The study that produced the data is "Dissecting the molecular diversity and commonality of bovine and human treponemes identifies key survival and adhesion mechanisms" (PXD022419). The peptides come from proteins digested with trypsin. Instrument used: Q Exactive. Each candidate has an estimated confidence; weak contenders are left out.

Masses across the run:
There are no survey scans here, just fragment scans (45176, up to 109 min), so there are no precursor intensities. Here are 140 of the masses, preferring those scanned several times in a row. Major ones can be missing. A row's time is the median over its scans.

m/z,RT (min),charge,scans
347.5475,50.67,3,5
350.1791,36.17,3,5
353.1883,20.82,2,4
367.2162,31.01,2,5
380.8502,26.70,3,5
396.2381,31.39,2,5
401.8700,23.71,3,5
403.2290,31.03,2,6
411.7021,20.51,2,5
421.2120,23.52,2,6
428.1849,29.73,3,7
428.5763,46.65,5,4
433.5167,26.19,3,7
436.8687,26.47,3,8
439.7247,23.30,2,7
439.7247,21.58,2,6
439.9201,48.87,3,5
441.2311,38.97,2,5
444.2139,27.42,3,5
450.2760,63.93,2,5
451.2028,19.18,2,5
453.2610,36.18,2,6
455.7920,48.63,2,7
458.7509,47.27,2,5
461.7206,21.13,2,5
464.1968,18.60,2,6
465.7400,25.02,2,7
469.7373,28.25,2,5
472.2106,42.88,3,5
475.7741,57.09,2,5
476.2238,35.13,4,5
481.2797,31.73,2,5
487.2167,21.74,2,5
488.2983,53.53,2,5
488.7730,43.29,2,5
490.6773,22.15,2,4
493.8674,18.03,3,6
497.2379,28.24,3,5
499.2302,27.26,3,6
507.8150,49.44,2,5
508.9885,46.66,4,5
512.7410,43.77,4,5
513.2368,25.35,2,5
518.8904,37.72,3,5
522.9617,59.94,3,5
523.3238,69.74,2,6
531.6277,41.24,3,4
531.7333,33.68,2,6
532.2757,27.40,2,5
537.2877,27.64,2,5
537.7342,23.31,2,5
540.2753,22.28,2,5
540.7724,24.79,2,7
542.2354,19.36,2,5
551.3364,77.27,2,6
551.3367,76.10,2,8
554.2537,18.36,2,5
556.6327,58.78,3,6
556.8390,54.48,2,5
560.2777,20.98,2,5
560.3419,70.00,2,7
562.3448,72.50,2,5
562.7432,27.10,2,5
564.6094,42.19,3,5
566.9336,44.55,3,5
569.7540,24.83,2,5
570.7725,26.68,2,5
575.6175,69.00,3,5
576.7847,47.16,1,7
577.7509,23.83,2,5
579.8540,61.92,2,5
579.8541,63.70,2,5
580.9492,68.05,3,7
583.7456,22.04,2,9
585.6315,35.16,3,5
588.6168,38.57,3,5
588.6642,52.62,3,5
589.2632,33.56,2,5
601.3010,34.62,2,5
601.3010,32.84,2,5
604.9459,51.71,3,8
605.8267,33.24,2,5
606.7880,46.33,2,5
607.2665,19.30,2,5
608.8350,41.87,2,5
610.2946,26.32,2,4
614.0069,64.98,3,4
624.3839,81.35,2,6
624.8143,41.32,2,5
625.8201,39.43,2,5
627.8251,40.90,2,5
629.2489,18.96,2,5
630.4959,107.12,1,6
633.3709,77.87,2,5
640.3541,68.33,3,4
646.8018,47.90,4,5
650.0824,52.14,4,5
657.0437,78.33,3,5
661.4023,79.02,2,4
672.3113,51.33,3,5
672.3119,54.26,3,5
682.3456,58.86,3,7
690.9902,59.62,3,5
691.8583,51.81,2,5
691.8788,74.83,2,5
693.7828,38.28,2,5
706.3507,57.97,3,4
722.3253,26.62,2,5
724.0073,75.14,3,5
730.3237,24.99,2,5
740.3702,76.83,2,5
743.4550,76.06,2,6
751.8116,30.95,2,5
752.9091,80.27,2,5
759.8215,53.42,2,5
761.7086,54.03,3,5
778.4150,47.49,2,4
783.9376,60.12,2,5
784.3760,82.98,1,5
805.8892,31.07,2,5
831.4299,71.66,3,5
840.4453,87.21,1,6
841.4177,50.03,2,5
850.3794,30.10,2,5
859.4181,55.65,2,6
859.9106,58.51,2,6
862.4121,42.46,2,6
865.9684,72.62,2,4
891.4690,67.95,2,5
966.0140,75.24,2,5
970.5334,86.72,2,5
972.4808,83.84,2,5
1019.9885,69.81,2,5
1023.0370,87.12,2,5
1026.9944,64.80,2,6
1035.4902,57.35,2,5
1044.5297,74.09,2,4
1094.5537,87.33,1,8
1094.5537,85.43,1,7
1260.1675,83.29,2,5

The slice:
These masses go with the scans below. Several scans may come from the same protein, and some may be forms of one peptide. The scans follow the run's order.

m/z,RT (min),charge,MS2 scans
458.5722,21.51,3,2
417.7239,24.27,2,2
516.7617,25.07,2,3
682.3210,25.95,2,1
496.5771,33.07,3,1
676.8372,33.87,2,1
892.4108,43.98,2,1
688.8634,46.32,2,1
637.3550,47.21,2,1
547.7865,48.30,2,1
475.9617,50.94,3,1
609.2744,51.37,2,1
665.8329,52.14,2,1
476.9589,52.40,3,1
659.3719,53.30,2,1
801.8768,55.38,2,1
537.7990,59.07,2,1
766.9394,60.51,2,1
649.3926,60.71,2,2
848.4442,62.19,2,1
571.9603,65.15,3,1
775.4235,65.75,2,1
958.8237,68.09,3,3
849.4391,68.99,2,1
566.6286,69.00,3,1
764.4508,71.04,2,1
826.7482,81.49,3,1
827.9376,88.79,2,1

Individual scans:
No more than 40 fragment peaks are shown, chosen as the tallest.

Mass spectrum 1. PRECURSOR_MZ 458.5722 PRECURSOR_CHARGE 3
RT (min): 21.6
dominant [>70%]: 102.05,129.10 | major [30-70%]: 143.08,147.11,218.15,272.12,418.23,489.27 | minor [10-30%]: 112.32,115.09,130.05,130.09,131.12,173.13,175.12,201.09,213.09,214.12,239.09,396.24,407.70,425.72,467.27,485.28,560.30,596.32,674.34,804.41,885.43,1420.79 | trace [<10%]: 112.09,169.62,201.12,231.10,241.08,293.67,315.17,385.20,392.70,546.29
Call: RKAEEEAAAAEAK
Est. probability: 99%
Source protein: LysM domain-containing protein (TPE_2221, S5ZWD8, Treponema pedis)
Explained peaks: Imm-E (102.05), Imm-R-NH3 (112.09), y1-H2O (129.10), y1-NH3 (130.09), y1 (147.11), b3-H2O^2 (169.62), y2-NH3 (201.12), int(AAA) (214.12), y2 (218.15), int(EAA) (272.12), b7^2 (407.70), y4 (418.23), b4-H2O (467.27), b4 (485.28), y5 (489.27), y6 (560.30), b5-H2O (596.32), b8 (885.43)

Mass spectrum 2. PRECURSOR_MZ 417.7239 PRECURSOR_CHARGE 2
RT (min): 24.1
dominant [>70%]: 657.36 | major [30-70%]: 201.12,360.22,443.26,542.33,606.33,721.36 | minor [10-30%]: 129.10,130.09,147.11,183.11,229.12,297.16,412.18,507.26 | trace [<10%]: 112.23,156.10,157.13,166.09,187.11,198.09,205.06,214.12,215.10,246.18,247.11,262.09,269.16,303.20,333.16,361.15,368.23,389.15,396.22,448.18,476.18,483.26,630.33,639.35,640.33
Call: IDC[Carbamidomethyl]SLVK
Est. probability: 99%
Source protein: Lipoprotein (FUT82_07420, A0A0B7H077, Treponema phagedenis)
Explained peaks: y1-H2O (129.10), y1-NH3 (130.09), y1 (147.11), a2 (201.12), b2 (229.12), y2 (246.18), a3 (361.15), b3 (389.15), a4 (448.18), b4 (476.18), y5 (606.33), y6 (721.36)

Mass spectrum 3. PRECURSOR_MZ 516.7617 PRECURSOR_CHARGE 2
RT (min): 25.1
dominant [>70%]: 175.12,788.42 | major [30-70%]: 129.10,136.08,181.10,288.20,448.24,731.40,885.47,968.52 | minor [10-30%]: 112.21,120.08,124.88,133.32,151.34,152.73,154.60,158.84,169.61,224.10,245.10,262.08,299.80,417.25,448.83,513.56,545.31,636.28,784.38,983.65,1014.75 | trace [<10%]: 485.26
Call: M[Oxidation]PGSVQEIR
Est. probability: 99%
Source protein: Ribonucleoside-diphosphate reductase subunit beta (nrdF, S6A821, Treponema pedis)
Explained peaks: y1 (175.12), b2-CH4SO (181.10), b2 (245.10), y2 (288.20), y3 (417.25), y4 (545.31), y6 (731.40), y7 (788.42), y8 (885.47)

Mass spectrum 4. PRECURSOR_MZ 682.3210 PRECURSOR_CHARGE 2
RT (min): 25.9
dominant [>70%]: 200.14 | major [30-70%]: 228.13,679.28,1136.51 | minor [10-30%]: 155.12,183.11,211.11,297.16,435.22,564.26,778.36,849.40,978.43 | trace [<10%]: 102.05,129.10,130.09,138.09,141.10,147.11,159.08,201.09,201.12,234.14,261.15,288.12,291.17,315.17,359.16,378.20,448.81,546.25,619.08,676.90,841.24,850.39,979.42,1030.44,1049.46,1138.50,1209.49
Call: NLSAEAVDEGSGSK
Est. probability: 99%
Source protein: LysM domain-containing protein (TPE_2221, S5ZWD8, Treponema pedis)
Explained peaks: Imm-E (102.05), y1-H2O (129.10), y1-NH3 (130.09), y1 (147.11), int(SA) (159.08), int(LS-H2O) (183.11), a2 (200.14), int(AE) (201.09), int(LS) (201.12), b2-NH3 (211.11), b2 (228.13), y2 (234.14), int(SAE) (288.12), y3 (291.17), b3-H2O (297.16), b3 (315.17), int(SAEA) (359.16), y4 (378.20), y5 (435.22), y6-H2O (546.25), y6 (564.26), y7 (679.28), y8 (778.36), y9 (849.40), y10 (978.43), y11 (1049.46), y12 (1136.51)

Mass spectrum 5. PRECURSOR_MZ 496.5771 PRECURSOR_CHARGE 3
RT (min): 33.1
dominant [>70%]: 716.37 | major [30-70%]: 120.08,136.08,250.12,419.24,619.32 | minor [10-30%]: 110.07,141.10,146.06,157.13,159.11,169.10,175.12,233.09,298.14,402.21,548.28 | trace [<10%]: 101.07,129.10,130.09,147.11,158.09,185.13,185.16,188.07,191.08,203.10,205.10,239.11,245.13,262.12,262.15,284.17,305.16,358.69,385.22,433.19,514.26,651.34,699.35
Call: ALFNENGDIETHK
Est. probability: 90%
Source protein: Ribonucleoside-diphosphate reductase subunit beta (nrdF, S6A821, Treponema pedis)
Explained peaks: Imm-H (110.07), Imm-F (120.08), y1-H2O (129.10), y1-NH3 (130.09), y1 (147.11), a2 (157.13), b2 (185.13), y2 (284.17), y3 (385.22), y4 (514.26)
Probable second peptide in the scan: NYPAEPFR [z=2] - y1 (175.12), y3 (419.24), y4 (548.28), y5 (619.32), y6 (716.37)

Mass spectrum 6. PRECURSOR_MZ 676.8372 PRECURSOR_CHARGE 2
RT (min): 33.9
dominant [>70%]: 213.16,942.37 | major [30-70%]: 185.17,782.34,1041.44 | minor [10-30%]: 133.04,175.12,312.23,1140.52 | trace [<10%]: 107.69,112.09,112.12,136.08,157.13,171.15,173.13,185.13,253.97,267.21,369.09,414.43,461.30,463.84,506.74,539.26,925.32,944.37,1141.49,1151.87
Call: VLVVC[Carbamidomethyl]GGENSYR
Est. probability: 99%
Source protein: Cytidyltransferase-like protein (TPE_2229, S6A1I6, Treponema pedis)
Explained peaks: Imm-R-NH3 (112.09), Imm-C(cam) (133.04), Imm-Y (136.08), y1 (175.12), a2 (185.17), b2 (213.16), b3 (312.23), y4 (539.26), y7 (782.34), y8 (942.37), y9 (1041.44), y10 (1140.52)

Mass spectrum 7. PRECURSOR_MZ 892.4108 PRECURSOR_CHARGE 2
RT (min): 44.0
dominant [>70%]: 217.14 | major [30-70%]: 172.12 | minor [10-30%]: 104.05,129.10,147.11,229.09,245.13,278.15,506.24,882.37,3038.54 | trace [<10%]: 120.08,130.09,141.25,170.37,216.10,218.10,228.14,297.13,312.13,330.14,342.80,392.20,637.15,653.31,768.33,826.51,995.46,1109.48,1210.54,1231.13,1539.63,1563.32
Call: MIGGNTTNLNDFNNMK
Est. probability: 99%
Source protein: Ribonucleoside-diphosphate reductase subunit beta (nrdF, S6A821, Treponema pedis)
Explained peaks: Imm-M (104.05), Imm-F (120.08), y1-H2O (129.10), y1-NH3 (130.09), y1 (147.11), int(NT) (216.10), a2 (217.14), int(NL) (228.14), int(NN) (229.09), b2 (245.13), y2 (278.15), int(GGNT) (330.14), y3 (392.20), y4 (506.24), y5 (653.31), y6 (768.33), y7 (882.37), y8 (995.46), y10 (1210.54)

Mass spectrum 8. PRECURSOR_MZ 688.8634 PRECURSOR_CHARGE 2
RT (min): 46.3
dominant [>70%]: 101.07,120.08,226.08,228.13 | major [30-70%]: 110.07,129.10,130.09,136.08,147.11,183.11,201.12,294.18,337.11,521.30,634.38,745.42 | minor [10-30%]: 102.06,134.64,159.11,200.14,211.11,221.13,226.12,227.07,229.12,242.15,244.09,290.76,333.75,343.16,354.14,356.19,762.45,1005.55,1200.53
Call: ENQGSVQINLFK
Est. probability: 99%
Source protein: LysM domain-containing protein (TPE_2221, S5ZWD8, Treponema pedis)
Explained peaks: Imm-Q (101.07), a1 (102.06), Imm-F (120.08), y1-H2O (129.10), y1-NH3 (130.09), y1 (147.11), int(VQ-CO) (200.14), b2-H2O (226.08), b2-NH3 (227.07), int(VQ) (228.13), int(QI) (242.15), b2 (244.09), y2 (294.18), b3-H2O (354.14), int(QIN) (356.19), y4 (521.30), y5 (634.38), y6-NH3 (745.42), y6 (762.45)

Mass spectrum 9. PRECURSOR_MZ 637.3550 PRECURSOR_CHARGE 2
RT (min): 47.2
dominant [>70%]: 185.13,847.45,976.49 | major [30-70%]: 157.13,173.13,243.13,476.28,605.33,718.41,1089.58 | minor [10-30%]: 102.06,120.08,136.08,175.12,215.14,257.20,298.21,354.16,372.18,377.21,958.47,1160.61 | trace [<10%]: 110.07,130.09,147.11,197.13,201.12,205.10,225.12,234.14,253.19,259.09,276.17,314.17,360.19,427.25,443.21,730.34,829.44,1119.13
Call: LALEELEVTTR
Est. probability: 50%
Also possible: LALEEIEVTTR (50%)
Leucine and isoleucine cannot be told apart here.
Source protein: Probable ATP-binding protein YbiT (HMPREF9195_00952, A0AA87NUV7, Treponema medium)
Explained peaks for the leading candidate: Imm-E (102.06), a2 (157.13), int(VT-CO) (173.13), y1 (175.12), b2 (185.13), int(VT) (201.12), int(LE-CO) (215.14), int(LE-H2O) (225.12), int(LE) (243.13), int(EE) (259.09), y2 (276.17), b3 (298.21), int(ALE) (314.17), int(LEE-H2O) (354.16), y3-NH3 (360.19), int(LEE) (372.18), y3 (377.21), b4 (427.25), int(ALEE) (443.21), y4 (476.28), y5 (605.33), y6 (718.41), y7-H2O (829.44), y7 (847.45), y8 (976.49), y9 (1089.58), y10 (1160.61)

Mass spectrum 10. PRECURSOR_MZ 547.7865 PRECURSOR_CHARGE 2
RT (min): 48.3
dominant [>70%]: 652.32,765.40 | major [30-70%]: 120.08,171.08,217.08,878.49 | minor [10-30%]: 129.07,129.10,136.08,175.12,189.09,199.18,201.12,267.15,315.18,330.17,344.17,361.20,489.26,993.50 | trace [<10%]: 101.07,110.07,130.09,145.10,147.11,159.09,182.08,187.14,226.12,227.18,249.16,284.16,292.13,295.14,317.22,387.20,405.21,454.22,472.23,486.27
Call: TDILYQWR
Est. probability: 99%
Source protein: Ribonucleoside-diphosphate reductase subunit beta (nrdF, S6A821, Treponema pedis)
Explained peaks: Imm-Q (101.07), Imm-Y (136.08), Imm-W (159.09), y1 (175.12), a2 (189.09), int(IL-CO) (199.18), b2 (217.08), int(IL) (227.18), int(YQ) (292.13), b3 (330.17), y2-NH3 (344.17), y2 (361.20), int(LYQ) (405.21), y3-NH3 (472.23), y3 (489.26), y4 (652.32), y5 (765.40), y6 (878.49)

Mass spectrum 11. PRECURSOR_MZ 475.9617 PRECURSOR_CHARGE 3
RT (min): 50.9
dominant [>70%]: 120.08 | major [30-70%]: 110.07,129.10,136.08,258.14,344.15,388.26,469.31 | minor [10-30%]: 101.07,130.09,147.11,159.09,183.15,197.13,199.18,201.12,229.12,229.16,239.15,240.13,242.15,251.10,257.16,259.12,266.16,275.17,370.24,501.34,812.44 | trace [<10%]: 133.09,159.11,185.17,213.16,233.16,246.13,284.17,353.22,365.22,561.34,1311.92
Call: KQLVIDDLLLQK
Est. probability: 99%
Source protein: Lipoprotein (TPE_0800, S6A368, Treponema pedis)
Explained peaks: Imm-Q (101.07), b2-H2O^2 (120.08), y1-H2O (129.10), y1-NH3 (130.09), y1 (147.11), int(LV-CO) (185.17), int(ID-CO) (201.12), int(LV) (213.16), int(ID) (229.12), b2-H2O (239.15), b2-NH3 (240.13), int(QL) (242.15), b2 (257.16), y2-NH3 (258.14), y2 (275.17), int(IDD) (344.15), b3-NH3 (353.22), b3 (370.24), y3 (388.26), b4 (469.31), y4 (501.34), b7 (812.44)

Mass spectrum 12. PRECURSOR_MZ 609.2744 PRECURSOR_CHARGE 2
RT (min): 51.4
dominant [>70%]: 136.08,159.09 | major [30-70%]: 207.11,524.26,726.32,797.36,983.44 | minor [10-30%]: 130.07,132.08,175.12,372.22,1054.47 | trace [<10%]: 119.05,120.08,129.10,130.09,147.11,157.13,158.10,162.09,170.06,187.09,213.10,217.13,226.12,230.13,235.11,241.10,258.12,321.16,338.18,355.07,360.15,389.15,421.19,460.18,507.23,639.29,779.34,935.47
Call: YAWASDWYR
Est. probability: 99%
Source protein: Ribonucleoside-diphosphate reductase subunit beta (nrdF, S6A821, Treponema pedis)
Explained peaks: Imm-Y (136.08), y1-NH3 (158.10), Imm-W (159.09), y1 (175.12), a2 (207.11), int(AW-CO) (230.13), b2 (235.11), int(AW) (258.12), y2-NH3 (321.16), y2 (338.18), int(SDW) (389.15), b3 (421.19), int(WASD) (460.18), y3-NH3 (507.23), y3 (524.26), y4 (639.29), y5 (726.32), y6-H2O (779.34), y6 (797.36), y7 (983.44), y8 (1054.47)

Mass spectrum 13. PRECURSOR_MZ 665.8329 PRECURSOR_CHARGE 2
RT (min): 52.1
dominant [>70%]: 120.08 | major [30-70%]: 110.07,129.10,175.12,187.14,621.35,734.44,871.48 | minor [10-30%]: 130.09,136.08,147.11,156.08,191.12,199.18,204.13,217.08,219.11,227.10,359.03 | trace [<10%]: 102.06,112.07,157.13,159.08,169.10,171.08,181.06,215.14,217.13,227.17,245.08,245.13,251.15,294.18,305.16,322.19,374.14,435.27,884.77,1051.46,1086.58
Call: DENTHLWLFR
Est. probability: 99%
Source protein: Ribonucleoside-diphosphate reductase subunit beta (nrdF, S6A821, Treponema pedis)
Explained peaks: Imm-E (102.06), Imm-H (110.07), Imm-F (120.08), y1 (175.12), a2 (217.08), b2 (245.08), int(HL) (251.15), y2-NH3 (305.16), y2 (322.19), y3 (435.27), y4 (621.35), y5 (734.44), y6 (871.48), y8 (1086.58)

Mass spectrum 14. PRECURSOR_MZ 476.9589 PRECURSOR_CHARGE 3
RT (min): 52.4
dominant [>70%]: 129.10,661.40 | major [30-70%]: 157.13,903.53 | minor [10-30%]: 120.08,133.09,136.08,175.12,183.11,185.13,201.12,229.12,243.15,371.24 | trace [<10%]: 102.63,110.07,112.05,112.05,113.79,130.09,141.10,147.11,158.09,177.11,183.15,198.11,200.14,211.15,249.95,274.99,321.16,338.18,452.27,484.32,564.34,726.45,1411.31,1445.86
Call: ALLDLGGKPILYR
Est. probability: 90%
Source protein: Cytidyltransferase-like protein (TPE_2229, S6A1I6, Treponema pedis)
Explained peaks: Imm-Y (136.08), a2 (157.13), y1-NH3 (158.09), y1 (175.12), int(PI-CO) (183.15), b2 (185.13), int(LD-CO) (201.12), int(PI) (211.15), int(LD) (229.12), int(GGK) (243.15), y2-NH3 (321.16), y2 (338.18), y8^2 (452.27), y5 (661.40), y8 (903.53)

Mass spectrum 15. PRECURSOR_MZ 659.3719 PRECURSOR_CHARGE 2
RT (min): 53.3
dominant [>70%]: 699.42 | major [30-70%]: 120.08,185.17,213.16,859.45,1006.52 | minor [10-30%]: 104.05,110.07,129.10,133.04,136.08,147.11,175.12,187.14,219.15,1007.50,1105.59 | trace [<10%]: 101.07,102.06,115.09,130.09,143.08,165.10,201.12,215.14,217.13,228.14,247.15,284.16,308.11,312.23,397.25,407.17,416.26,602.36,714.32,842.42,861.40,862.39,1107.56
Call: LVVFC[Carbamidomethyl]PSVIAGR
Est. probability: 99%
Source protein: Cytidyltransferase-like protein (TPE_2229, S6A1I6, Treponema pedis)
Explained peaks: Imm-F (120.08), Imm-C(cam) (133.04), y1 (175.12), a2 (185.17), b2 (213.16), int(VF-CO) (219.15), int(VF) (247.15), int(PSV) (284.16), int(FC[Carbamidomethyl]) (308.11), b3 (312.23), int(PSVI) (397.25), int(VFC[Carbamidomethyl]) (407.17), y4 (416.26), y6 (602.36), y7 (699.42), y8-NH3 (842.42), y8 (859.45), y9 (1006.52), y10 (1105.59)

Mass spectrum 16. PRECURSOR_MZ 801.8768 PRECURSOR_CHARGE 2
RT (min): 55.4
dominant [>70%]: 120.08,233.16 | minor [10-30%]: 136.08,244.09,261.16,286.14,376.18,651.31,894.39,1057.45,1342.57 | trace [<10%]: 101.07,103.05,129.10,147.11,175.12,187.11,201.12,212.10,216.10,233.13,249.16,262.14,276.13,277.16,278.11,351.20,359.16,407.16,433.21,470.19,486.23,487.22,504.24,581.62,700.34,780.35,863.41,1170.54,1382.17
Call: FIGDLYNEFQNDK
Est. probability: 99%
Source protein: Ribonucleoside-diphosphate reductase subunit beta (nrdF, S6A821, Treponema pedis)
Explained peaks: Imm-Q (101.07), Imm-F (120.08), y1-H2O (129.10), Imm-Y (136.08), y1 (147.11), int(NE-CO) (216.10), a2 (233.16), int(NE) (244.09), int(LY-CO) (249.16), b2 (261.16), y2 (262.14), int(FQ) (276.13), int(LY) (277.16), int(YN) (278.11), int(IGD) (286.14), y3-NH3 (359.16), y3 (376.18), int(YNE) (407.16), b4 (433.21), y4-H2O (486.23), y4-NH3 (487.22), y4 (504.24), y5 (651.31), y6 (780.35), y7 (894.39), y8 (1057.45), y9 (1170.54), y11 (1342.57)

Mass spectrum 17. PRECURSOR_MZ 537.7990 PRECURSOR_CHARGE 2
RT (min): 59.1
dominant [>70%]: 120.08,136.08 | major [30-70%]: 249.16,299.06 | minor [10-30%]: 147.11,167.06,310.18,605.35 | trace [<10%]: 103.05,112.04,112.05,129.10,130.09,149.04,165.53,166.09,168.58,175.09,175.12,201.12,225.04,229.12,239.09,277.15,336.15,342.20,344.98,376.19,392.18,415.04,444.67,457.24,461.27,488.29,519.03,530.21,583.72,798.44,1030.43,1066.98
Call: LYIDIFYK
Est. probability: 60%
Source protein: Cytidyltransferase-like protein (TPE_2229, S6A1I6, Treponema pedis), if the peptide is right
Explained peaks: Imm-F (120.08), y1-H2O (129.10), y1-NH3 (130.09), Imm-Y (136.08), y1 (147.11), int(ID-CO) (201.12), int(ID) (229.12), a2 (249.16), b2 (277.15), y2 (310.18), int(IDI) (342.20), int(DIF) (376.19), int(YID) (392.18), y3 (457.24), y6 (798.44)

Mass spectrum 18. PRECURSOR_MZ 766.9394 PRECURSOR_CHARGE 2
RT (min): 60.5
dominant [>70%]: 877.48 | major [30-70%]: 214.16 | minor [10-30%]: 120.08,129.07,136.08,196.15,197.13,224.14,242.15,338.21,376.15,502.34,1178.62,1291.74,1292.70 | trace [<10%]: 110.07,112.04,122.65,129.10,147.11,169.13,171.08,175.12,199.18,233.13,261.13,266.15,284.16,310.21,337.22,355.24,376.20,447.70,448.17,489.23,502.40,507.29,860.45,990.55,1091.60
Call: QILSTIPYDIITR
Est. probability: 99%
Source protein: Cytidyltransferase-like protein (TPE_2229, S6A1I6, Treponema pedis)
Explained peaks: Imm-Y (136.08), y1 (175.12), a2 (214.16), b2-H2O (224.14), int(PY-CO) (233.13), b2 (242.15), int(PY) (261.13), b3-H2O (337.22), b3-NH3 (338.21), b3 (355.24), int(PYD) (376.15), y4 (502.34), y7-NH3 (860.45), y7 (877.48), y9 (1091.60), y11 (1291.74)

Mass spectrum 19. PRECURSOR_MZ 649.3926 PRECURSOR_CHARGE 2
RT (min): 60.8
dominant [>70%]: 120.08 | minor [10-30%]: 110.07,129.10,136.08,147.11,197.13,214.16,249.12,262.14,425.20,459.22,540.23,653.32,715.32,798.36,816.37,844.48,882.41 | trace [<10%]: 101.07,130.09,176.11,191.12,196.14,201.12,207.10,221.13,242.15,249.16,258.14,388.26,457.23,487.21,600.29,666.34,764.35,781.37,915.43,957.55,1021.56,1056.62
Against scan 11, the neutral mass is about 128.09 Da lighter. The peaks in common include that scan's y1 and y3. Shifted by that mass: scan 11's b3 to 242.15 (b2 here).
Call: QLVIDDLLLQK
Est. probability: 99%
Source protein: Lipoprotein (TPE_0800, S6A368, Treponema pedis)
Explained peaks: a1 (101.07), y1-H2O (129.10), y1-NH3 (130.09), y1 (147.11), a2 (214.16), b2 (242.15), y2-NH3 (258.14), y3 (388.26), b6-H2O (666.34), y7 (844.48), y8 (957.55), y9 (1056.62)
Probable second peptide in the scan: AFMHLDTVFTQIDYDK [z=3] - y2 (262.14), y3 (425.20), b4 (487.21), y4 (540.23), b5 (600.29), y5 (653.32), b7 (816.37), y7 (882.41), b8 (915.43)

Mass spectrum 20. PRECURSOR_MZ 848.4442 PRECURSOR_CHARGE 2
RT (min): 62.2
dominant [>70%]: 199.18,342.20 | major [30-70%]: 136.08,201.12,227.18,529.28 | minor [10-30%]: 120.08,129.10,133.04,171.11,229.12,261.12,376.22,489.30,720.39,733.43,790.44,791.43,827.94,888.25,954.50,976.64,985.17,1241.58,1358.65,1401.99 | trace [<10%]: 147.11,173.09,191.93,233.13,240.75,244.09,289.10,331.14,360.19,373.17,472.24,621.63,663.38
Call: LLDIGC[Carbamidomethyl]AYGPFISAAK
Est. probability: 99%
Source protein: Cytidyltransferase-like protein (TPE_2229, S6A1I6, Treponema pedis)
Explained peaks: Imm-F (120.08), y1-H2O (129.10), Imm-C(cam) (133.04), Imm-Y (136.08), y1 (147.11), int(IG) (171.11), a2 (199.18), y2-NH3 (201.12), b2 (227.18), int(LD) (229.12), int(GC[Carbamidomethyl]A) (289.10), int(IGC[Carbamidomethyl]) (331.14), b3 (342.20), y4 (376.22), y5 (489.30), y7 (733.43), y8 (790.44), y12 (1241.58)

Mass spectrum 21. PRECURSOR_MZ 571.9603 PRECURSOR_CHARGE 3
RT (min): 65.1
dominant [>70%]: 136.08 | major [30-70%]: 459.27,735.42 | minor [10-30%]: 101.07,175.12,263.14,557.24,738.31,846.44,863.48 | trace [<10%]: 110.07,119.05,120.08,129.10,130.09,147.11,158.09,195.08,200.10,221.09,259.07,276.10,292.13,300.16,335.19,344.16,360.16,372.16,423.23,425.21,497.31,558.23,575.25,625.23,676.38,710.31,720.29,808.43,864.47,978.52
Call: QM[Oxidation]IADYIQYLGNLR
Est. probability: 99%
Source protein: Ribonucleoside-diphosphate reductase subunit beta (nrdF, S6A821, Treponema pedis)
Explained peaks: a1 (101.07), Imm-Y (136.08), y1-NH3 (158.09), y1 (175.12), b2-NH3 (259.07), b2 (276.10), int(QY) (292.13), int(IAD) (300.16), b3-NH3 (372.16), y4 (459.27), b5-H2O (557.24), b5 (575.25), a6 (710.31), y6 (735.42), b6 (738.31), y7-NH3 (846.44)

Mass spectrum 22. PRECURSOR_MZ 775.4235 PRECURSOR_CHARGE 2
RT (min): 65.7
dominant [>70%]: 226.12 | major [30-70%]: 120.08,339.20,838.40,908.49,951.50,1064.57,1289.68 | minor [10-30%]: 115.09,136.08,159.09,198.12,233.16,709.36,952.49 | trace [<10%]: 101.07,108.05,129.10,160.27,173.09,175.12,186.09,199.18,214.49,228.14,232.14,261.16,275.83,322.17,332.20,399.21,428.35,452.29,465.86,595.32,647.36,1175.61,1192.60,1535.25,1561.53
Call: FLPQLIENLSYGR
Est. probability: 99%
Source protein: Cytidyltransferase-like protein (TPE_2229, S6A1I6, Treponema pedis)
Explained peaks: Imm-Q (101.07), Imm-F (120.08), Imm-Y (136.08), y1 (175.12), int(PQ-CO) (198.12), int(PQ) (226.12), y2 (232.14), a2 (233.16), b2 (261.16), int(LPQ) (339.20), int(LPQL) (452.29), y5 (595.32), y6 (709.36), y7 (838.40), y9 (1064.57), y10-NH3 (1175.61), y11 (1289.68)

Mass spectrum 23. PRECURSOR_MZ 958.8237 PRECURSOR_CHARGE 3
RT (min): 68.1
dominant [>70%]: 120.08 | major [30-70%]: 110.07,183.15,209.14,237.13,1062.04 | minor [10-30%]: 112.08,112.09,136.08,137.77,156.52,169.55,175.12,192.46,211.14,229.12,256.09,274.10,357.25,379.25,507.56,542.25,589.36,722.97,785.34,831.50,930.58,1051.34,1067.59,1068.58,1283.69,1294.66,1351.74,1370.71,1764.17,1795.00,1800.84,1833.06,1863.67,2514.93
Call: LADGTFFPILDENASSEHVIELTTVR
Est. probability: 90%
Source protein: LysM domain-containing protein (TPE_2221, S5ZWD8, Treponema pedis)
Explained peaks: Imm-H (110.07), Imm-R-NH3 (112.09), Imm-F (120.08), y1 (175.12), int(DGT-H2O) (256.09), int(DGT) (274.10), y5 (589.36), y7 (831.50), y8 (930.58), y19^2 (1062.04), y11 (1283.69), y12 (1370.71)

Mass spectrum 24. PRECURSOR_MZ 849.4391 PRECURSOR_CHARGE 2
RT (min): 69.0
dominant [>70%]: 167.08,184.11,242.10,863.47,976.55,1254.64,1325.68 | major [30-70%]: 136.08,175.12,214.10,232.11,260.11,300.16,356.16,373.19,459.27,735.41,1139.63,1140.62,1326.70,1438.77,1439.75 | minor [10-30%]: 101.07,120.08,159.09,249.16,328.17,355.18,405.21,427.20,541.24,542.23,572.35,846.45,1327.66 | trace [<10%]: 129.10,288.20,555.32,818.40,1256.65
Relative to scan 21, the neutral mass is about 16.00 Da lighter. The peaks in common include that scan's y1, y4 and y6. Shifted by that mass: that scan's b2 to 260.11.
Call: QMIADYIQYLGNLR
Est. probability: 99%
Source protein: Ribonucleoside-diphosphate reductase subunit beta (nrdF, S6A821, Treponema pedis)
Explained peaks: a1 (101.07), Imm-Y (136.08), y1 (175.12), a2 (232.11), b2-H2O (242.10), b2 (260.11), y2 (288.20), int(IAD) (300.16), b3-H2O (355.18), b3-NH3 (356.16), b3 (373.19), int(YIQ) (405.21), b4-NH3 (427.20), y4 (459.27), b5-H2O (541.24), b5-NH3 (542.23), y5-NH3 (555.32), y5 (572.35), y6 (735.41), y7-NH3 (846.45), y7 (863.47), y8 (976.55), y9 (1139.63), y10 (1254.64), y11 (1325.68), y12 (1438.77)

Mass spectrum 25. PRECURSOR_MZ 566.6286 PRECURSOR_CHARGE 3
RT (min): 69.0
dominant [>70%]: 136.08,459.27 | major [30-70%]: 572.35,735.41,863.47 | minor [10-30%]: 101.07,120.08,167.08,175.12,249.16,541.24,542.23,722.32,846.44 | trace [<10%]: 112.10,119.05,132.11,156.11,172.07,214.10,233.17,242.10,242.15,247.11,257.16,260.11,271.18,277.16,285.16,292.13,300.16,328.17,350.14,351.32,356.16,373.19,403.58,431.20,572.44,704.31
The same neutral mass as scan 24, at another charge and at about the same time. Recurring here: scan 24's b2, b3, y1, y4, y5, y6 and y7.
Call: QMIADYIQYLGNLR
Est. probability: 99%
Source protein: Ribonucleoside-diphosphate reductase subunit beta (nrdF, S6A821, Treponema pedis)
Explained peaks: a1 (101.07), Imm-Y (136.08), int(GN) (172.07), y1 (175.12), b2-H2O (242.10), int(IQ) (242.15), int(YI-CO) (249.16), b2 (260.11), y2-NH3 (271.18), int(YI) (277.16), int(LGN) (285.16), int(QY) (292.13), int(IAD) (300.16), b3-NH3 (356.16), b3 (373.19), int(MIAD) (431.20), y4 (459.27), b5-H2O (541.24), b5-NH3 (542.23), y5 (572.35), b6-H2O (704.31), b6 (722.32), y6 (735.41), y7-NH3 (846.44), y7 (863.47)

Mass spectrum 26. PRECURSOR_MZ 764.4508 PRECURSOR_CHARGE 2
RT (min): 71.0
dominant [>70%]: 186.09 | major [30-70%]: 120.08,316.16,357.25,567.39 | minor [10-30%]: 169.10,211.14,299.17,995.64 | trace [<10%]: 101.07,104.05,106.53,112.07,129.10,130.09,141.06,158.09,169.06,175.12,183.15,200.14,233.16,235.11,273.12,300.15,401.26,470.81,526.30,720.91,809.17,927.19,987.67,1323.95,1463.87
Call: ANIFSPAFIPLPLK
Est. probability: 90%
Source protein: Cytidyltransferase-like protein (TPE_2229, S6A1I6, Treponema pedis)
Explained peaks: Imm-F (120.08), y1-H2O (129.10), y1-NH3 (130.09), a2 (158.09), b2-NH3 (169.06), int(PA) (169.10), int(IP-CO) (183.15), b2 (186.09), int(IP) (211.14), int(FS) (235.11), b3 (299.17), int(PAF) (316.16), y3 (357.25), int(PAFIP) (526.30), y5 (567.39), y9 (995.64)

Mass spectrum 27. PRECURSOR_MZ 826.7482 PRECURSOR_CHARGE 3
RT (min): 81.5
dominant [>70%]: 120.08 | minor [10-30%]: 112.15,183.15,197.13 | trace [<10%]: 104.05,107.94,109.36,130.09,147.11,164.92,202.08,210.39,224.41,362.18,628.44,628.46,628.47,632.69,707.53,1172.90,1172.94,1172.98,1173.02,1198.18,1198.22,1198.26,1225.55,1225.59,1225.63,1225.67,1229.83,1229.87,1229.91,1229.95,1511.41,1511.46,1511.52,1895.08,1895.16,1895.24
Call: unidentified

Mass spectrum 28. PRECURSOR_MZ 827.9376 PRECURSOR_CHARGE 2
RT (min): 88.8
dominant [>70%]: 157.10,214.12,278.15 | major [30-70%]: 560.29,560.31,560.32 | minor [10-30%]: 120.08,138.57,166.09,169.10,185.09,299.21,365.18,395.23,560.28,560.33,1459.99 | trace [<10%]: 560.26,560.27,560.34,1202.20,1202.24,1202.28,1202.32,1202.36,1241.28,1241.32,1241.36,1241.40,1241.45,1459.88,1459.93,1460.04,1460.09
Call: no peptide assigned

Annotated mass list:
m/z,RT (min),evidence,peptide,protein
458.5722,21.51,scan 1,RKAEEEAAAAEAK,LysM domain-containing protein (S5ZWD8)
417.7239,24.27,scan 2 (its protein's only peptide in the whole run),IDC[Carbamidomethyl]SLVK,Lipoprotein (A0A0B7H077) (rests on one peptide)
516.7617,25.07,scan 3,M[Oxidation]PGSVQEIR,nrdF
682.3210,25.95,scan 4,NLSAEAVDEGSGSK,LysM domain-containing protein (S5ZWD8)
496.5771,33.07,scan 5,ALFNENGDIETHK,nrdF
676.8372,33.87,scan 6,VLVVC[Carbamidomethyl]GGENSYR,Cytidyltransferase-like protein (S6A1I6)
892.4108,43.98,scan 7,MIGGNTTNLNDFNNMK,nrdF
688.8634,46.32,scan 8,ENQGSVQINLFK,LysM domain-containing protein (S5ZWD8)
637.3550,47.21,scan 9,LALEELEVTTR (I or L uncertain),Probable ATP-binding protein YbiT (A0AA87NUV7)
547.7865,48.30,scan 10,TDILYQWR,nrdF
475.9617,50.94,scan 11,KQLVIDDLLLQK,Lipoprotein (S6A368)
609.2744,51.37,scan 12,YAWASDWYR,nrdF
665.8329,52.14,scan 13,DENTHLWLFR,nrdF
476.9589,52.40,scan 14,ALLDLGGKPILYR,Cytidyltransferase-like protein (S6A1I6)
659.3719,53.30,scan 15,LVVFC[Carbamidomethyl]PSVIAGR,Cytidyltransferase-like protein (S6A1I6)
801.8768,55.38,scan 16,FIGDLYNEFQNDK,nrdF
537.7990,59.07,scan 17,LYIDIFYK (uncertain),"Cytidyltransferase-like protein (S6A1I6), if the peptide is right"
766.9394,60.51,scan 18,QILSTIPYDIITR,Cytidyltransferase-like protein (S6A1I6)
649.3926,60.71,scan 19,QLVIDDLLLQK,Lipoprotein (S6A368)
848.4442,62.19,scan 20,LLDIGC[Carbamidomethyl]AYGPFISAAK,Cytidyltransferase-like protein (S6A1I6)
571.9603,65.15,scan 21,QM[Oxidation]IADYIQYLGNLR,nrdF
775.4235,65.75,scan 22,FLPQLIENLSYGR,Cytidyltransferase-like protein (S6A1I6)
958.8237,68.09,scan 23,LADGTFFPILDENASSEHVIELTTVR,LysM domain-containing protein (S5ZWD8)
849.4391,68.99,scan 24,QMIADYIQYLGNLR,nrdF
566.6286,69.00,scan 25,QMIADYIQYLGNLR,nrdF
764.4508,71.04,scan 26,ANIFSPAFIPLPLK,Cytidyltransferase-like protein (S6A1I6)
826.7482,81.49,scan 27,unknown,-
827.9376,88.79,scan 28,unknown,-

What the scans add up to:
- Scans 1, 4, 8 and 23: 4 peptides of LysM domain-containing protein (TPE_2221, S5ZWD8, Treponema pedis). These scans cover residues 39-76, 115-128 and 268-280 of its 380 residues.
- Scans 3, 5, 7, 10, 12, 13, 16, 21, 24 and 25: 8 peptides of Ribonucleoside-diphosphate reductase subunit beta (nrdF, S6A821, Treponema pedis). These scans cover residues 12-24, 27-51, 145-152, 163-175, 211-219, 224-233 and 284-297 of its 351 residues.
- Scans 6, 14, 15, 18, 20, 22 and 26: 7 peptides of Cytidyltransferase-like protein (TPE_2229, S6A1I6, Treponema pedis). These scans cover residues 25-37, 241-252, 288-300, 367-380, 405-416, 541-553 and 667-682 of its 880 residues. Scan 17 may belong here too.
- Scans 11 and 19: 2 peptides of Lipoprotein (TPE_0800, S6A368, Treponema pedis). These scans cover residues 253-264 of its 340 residues.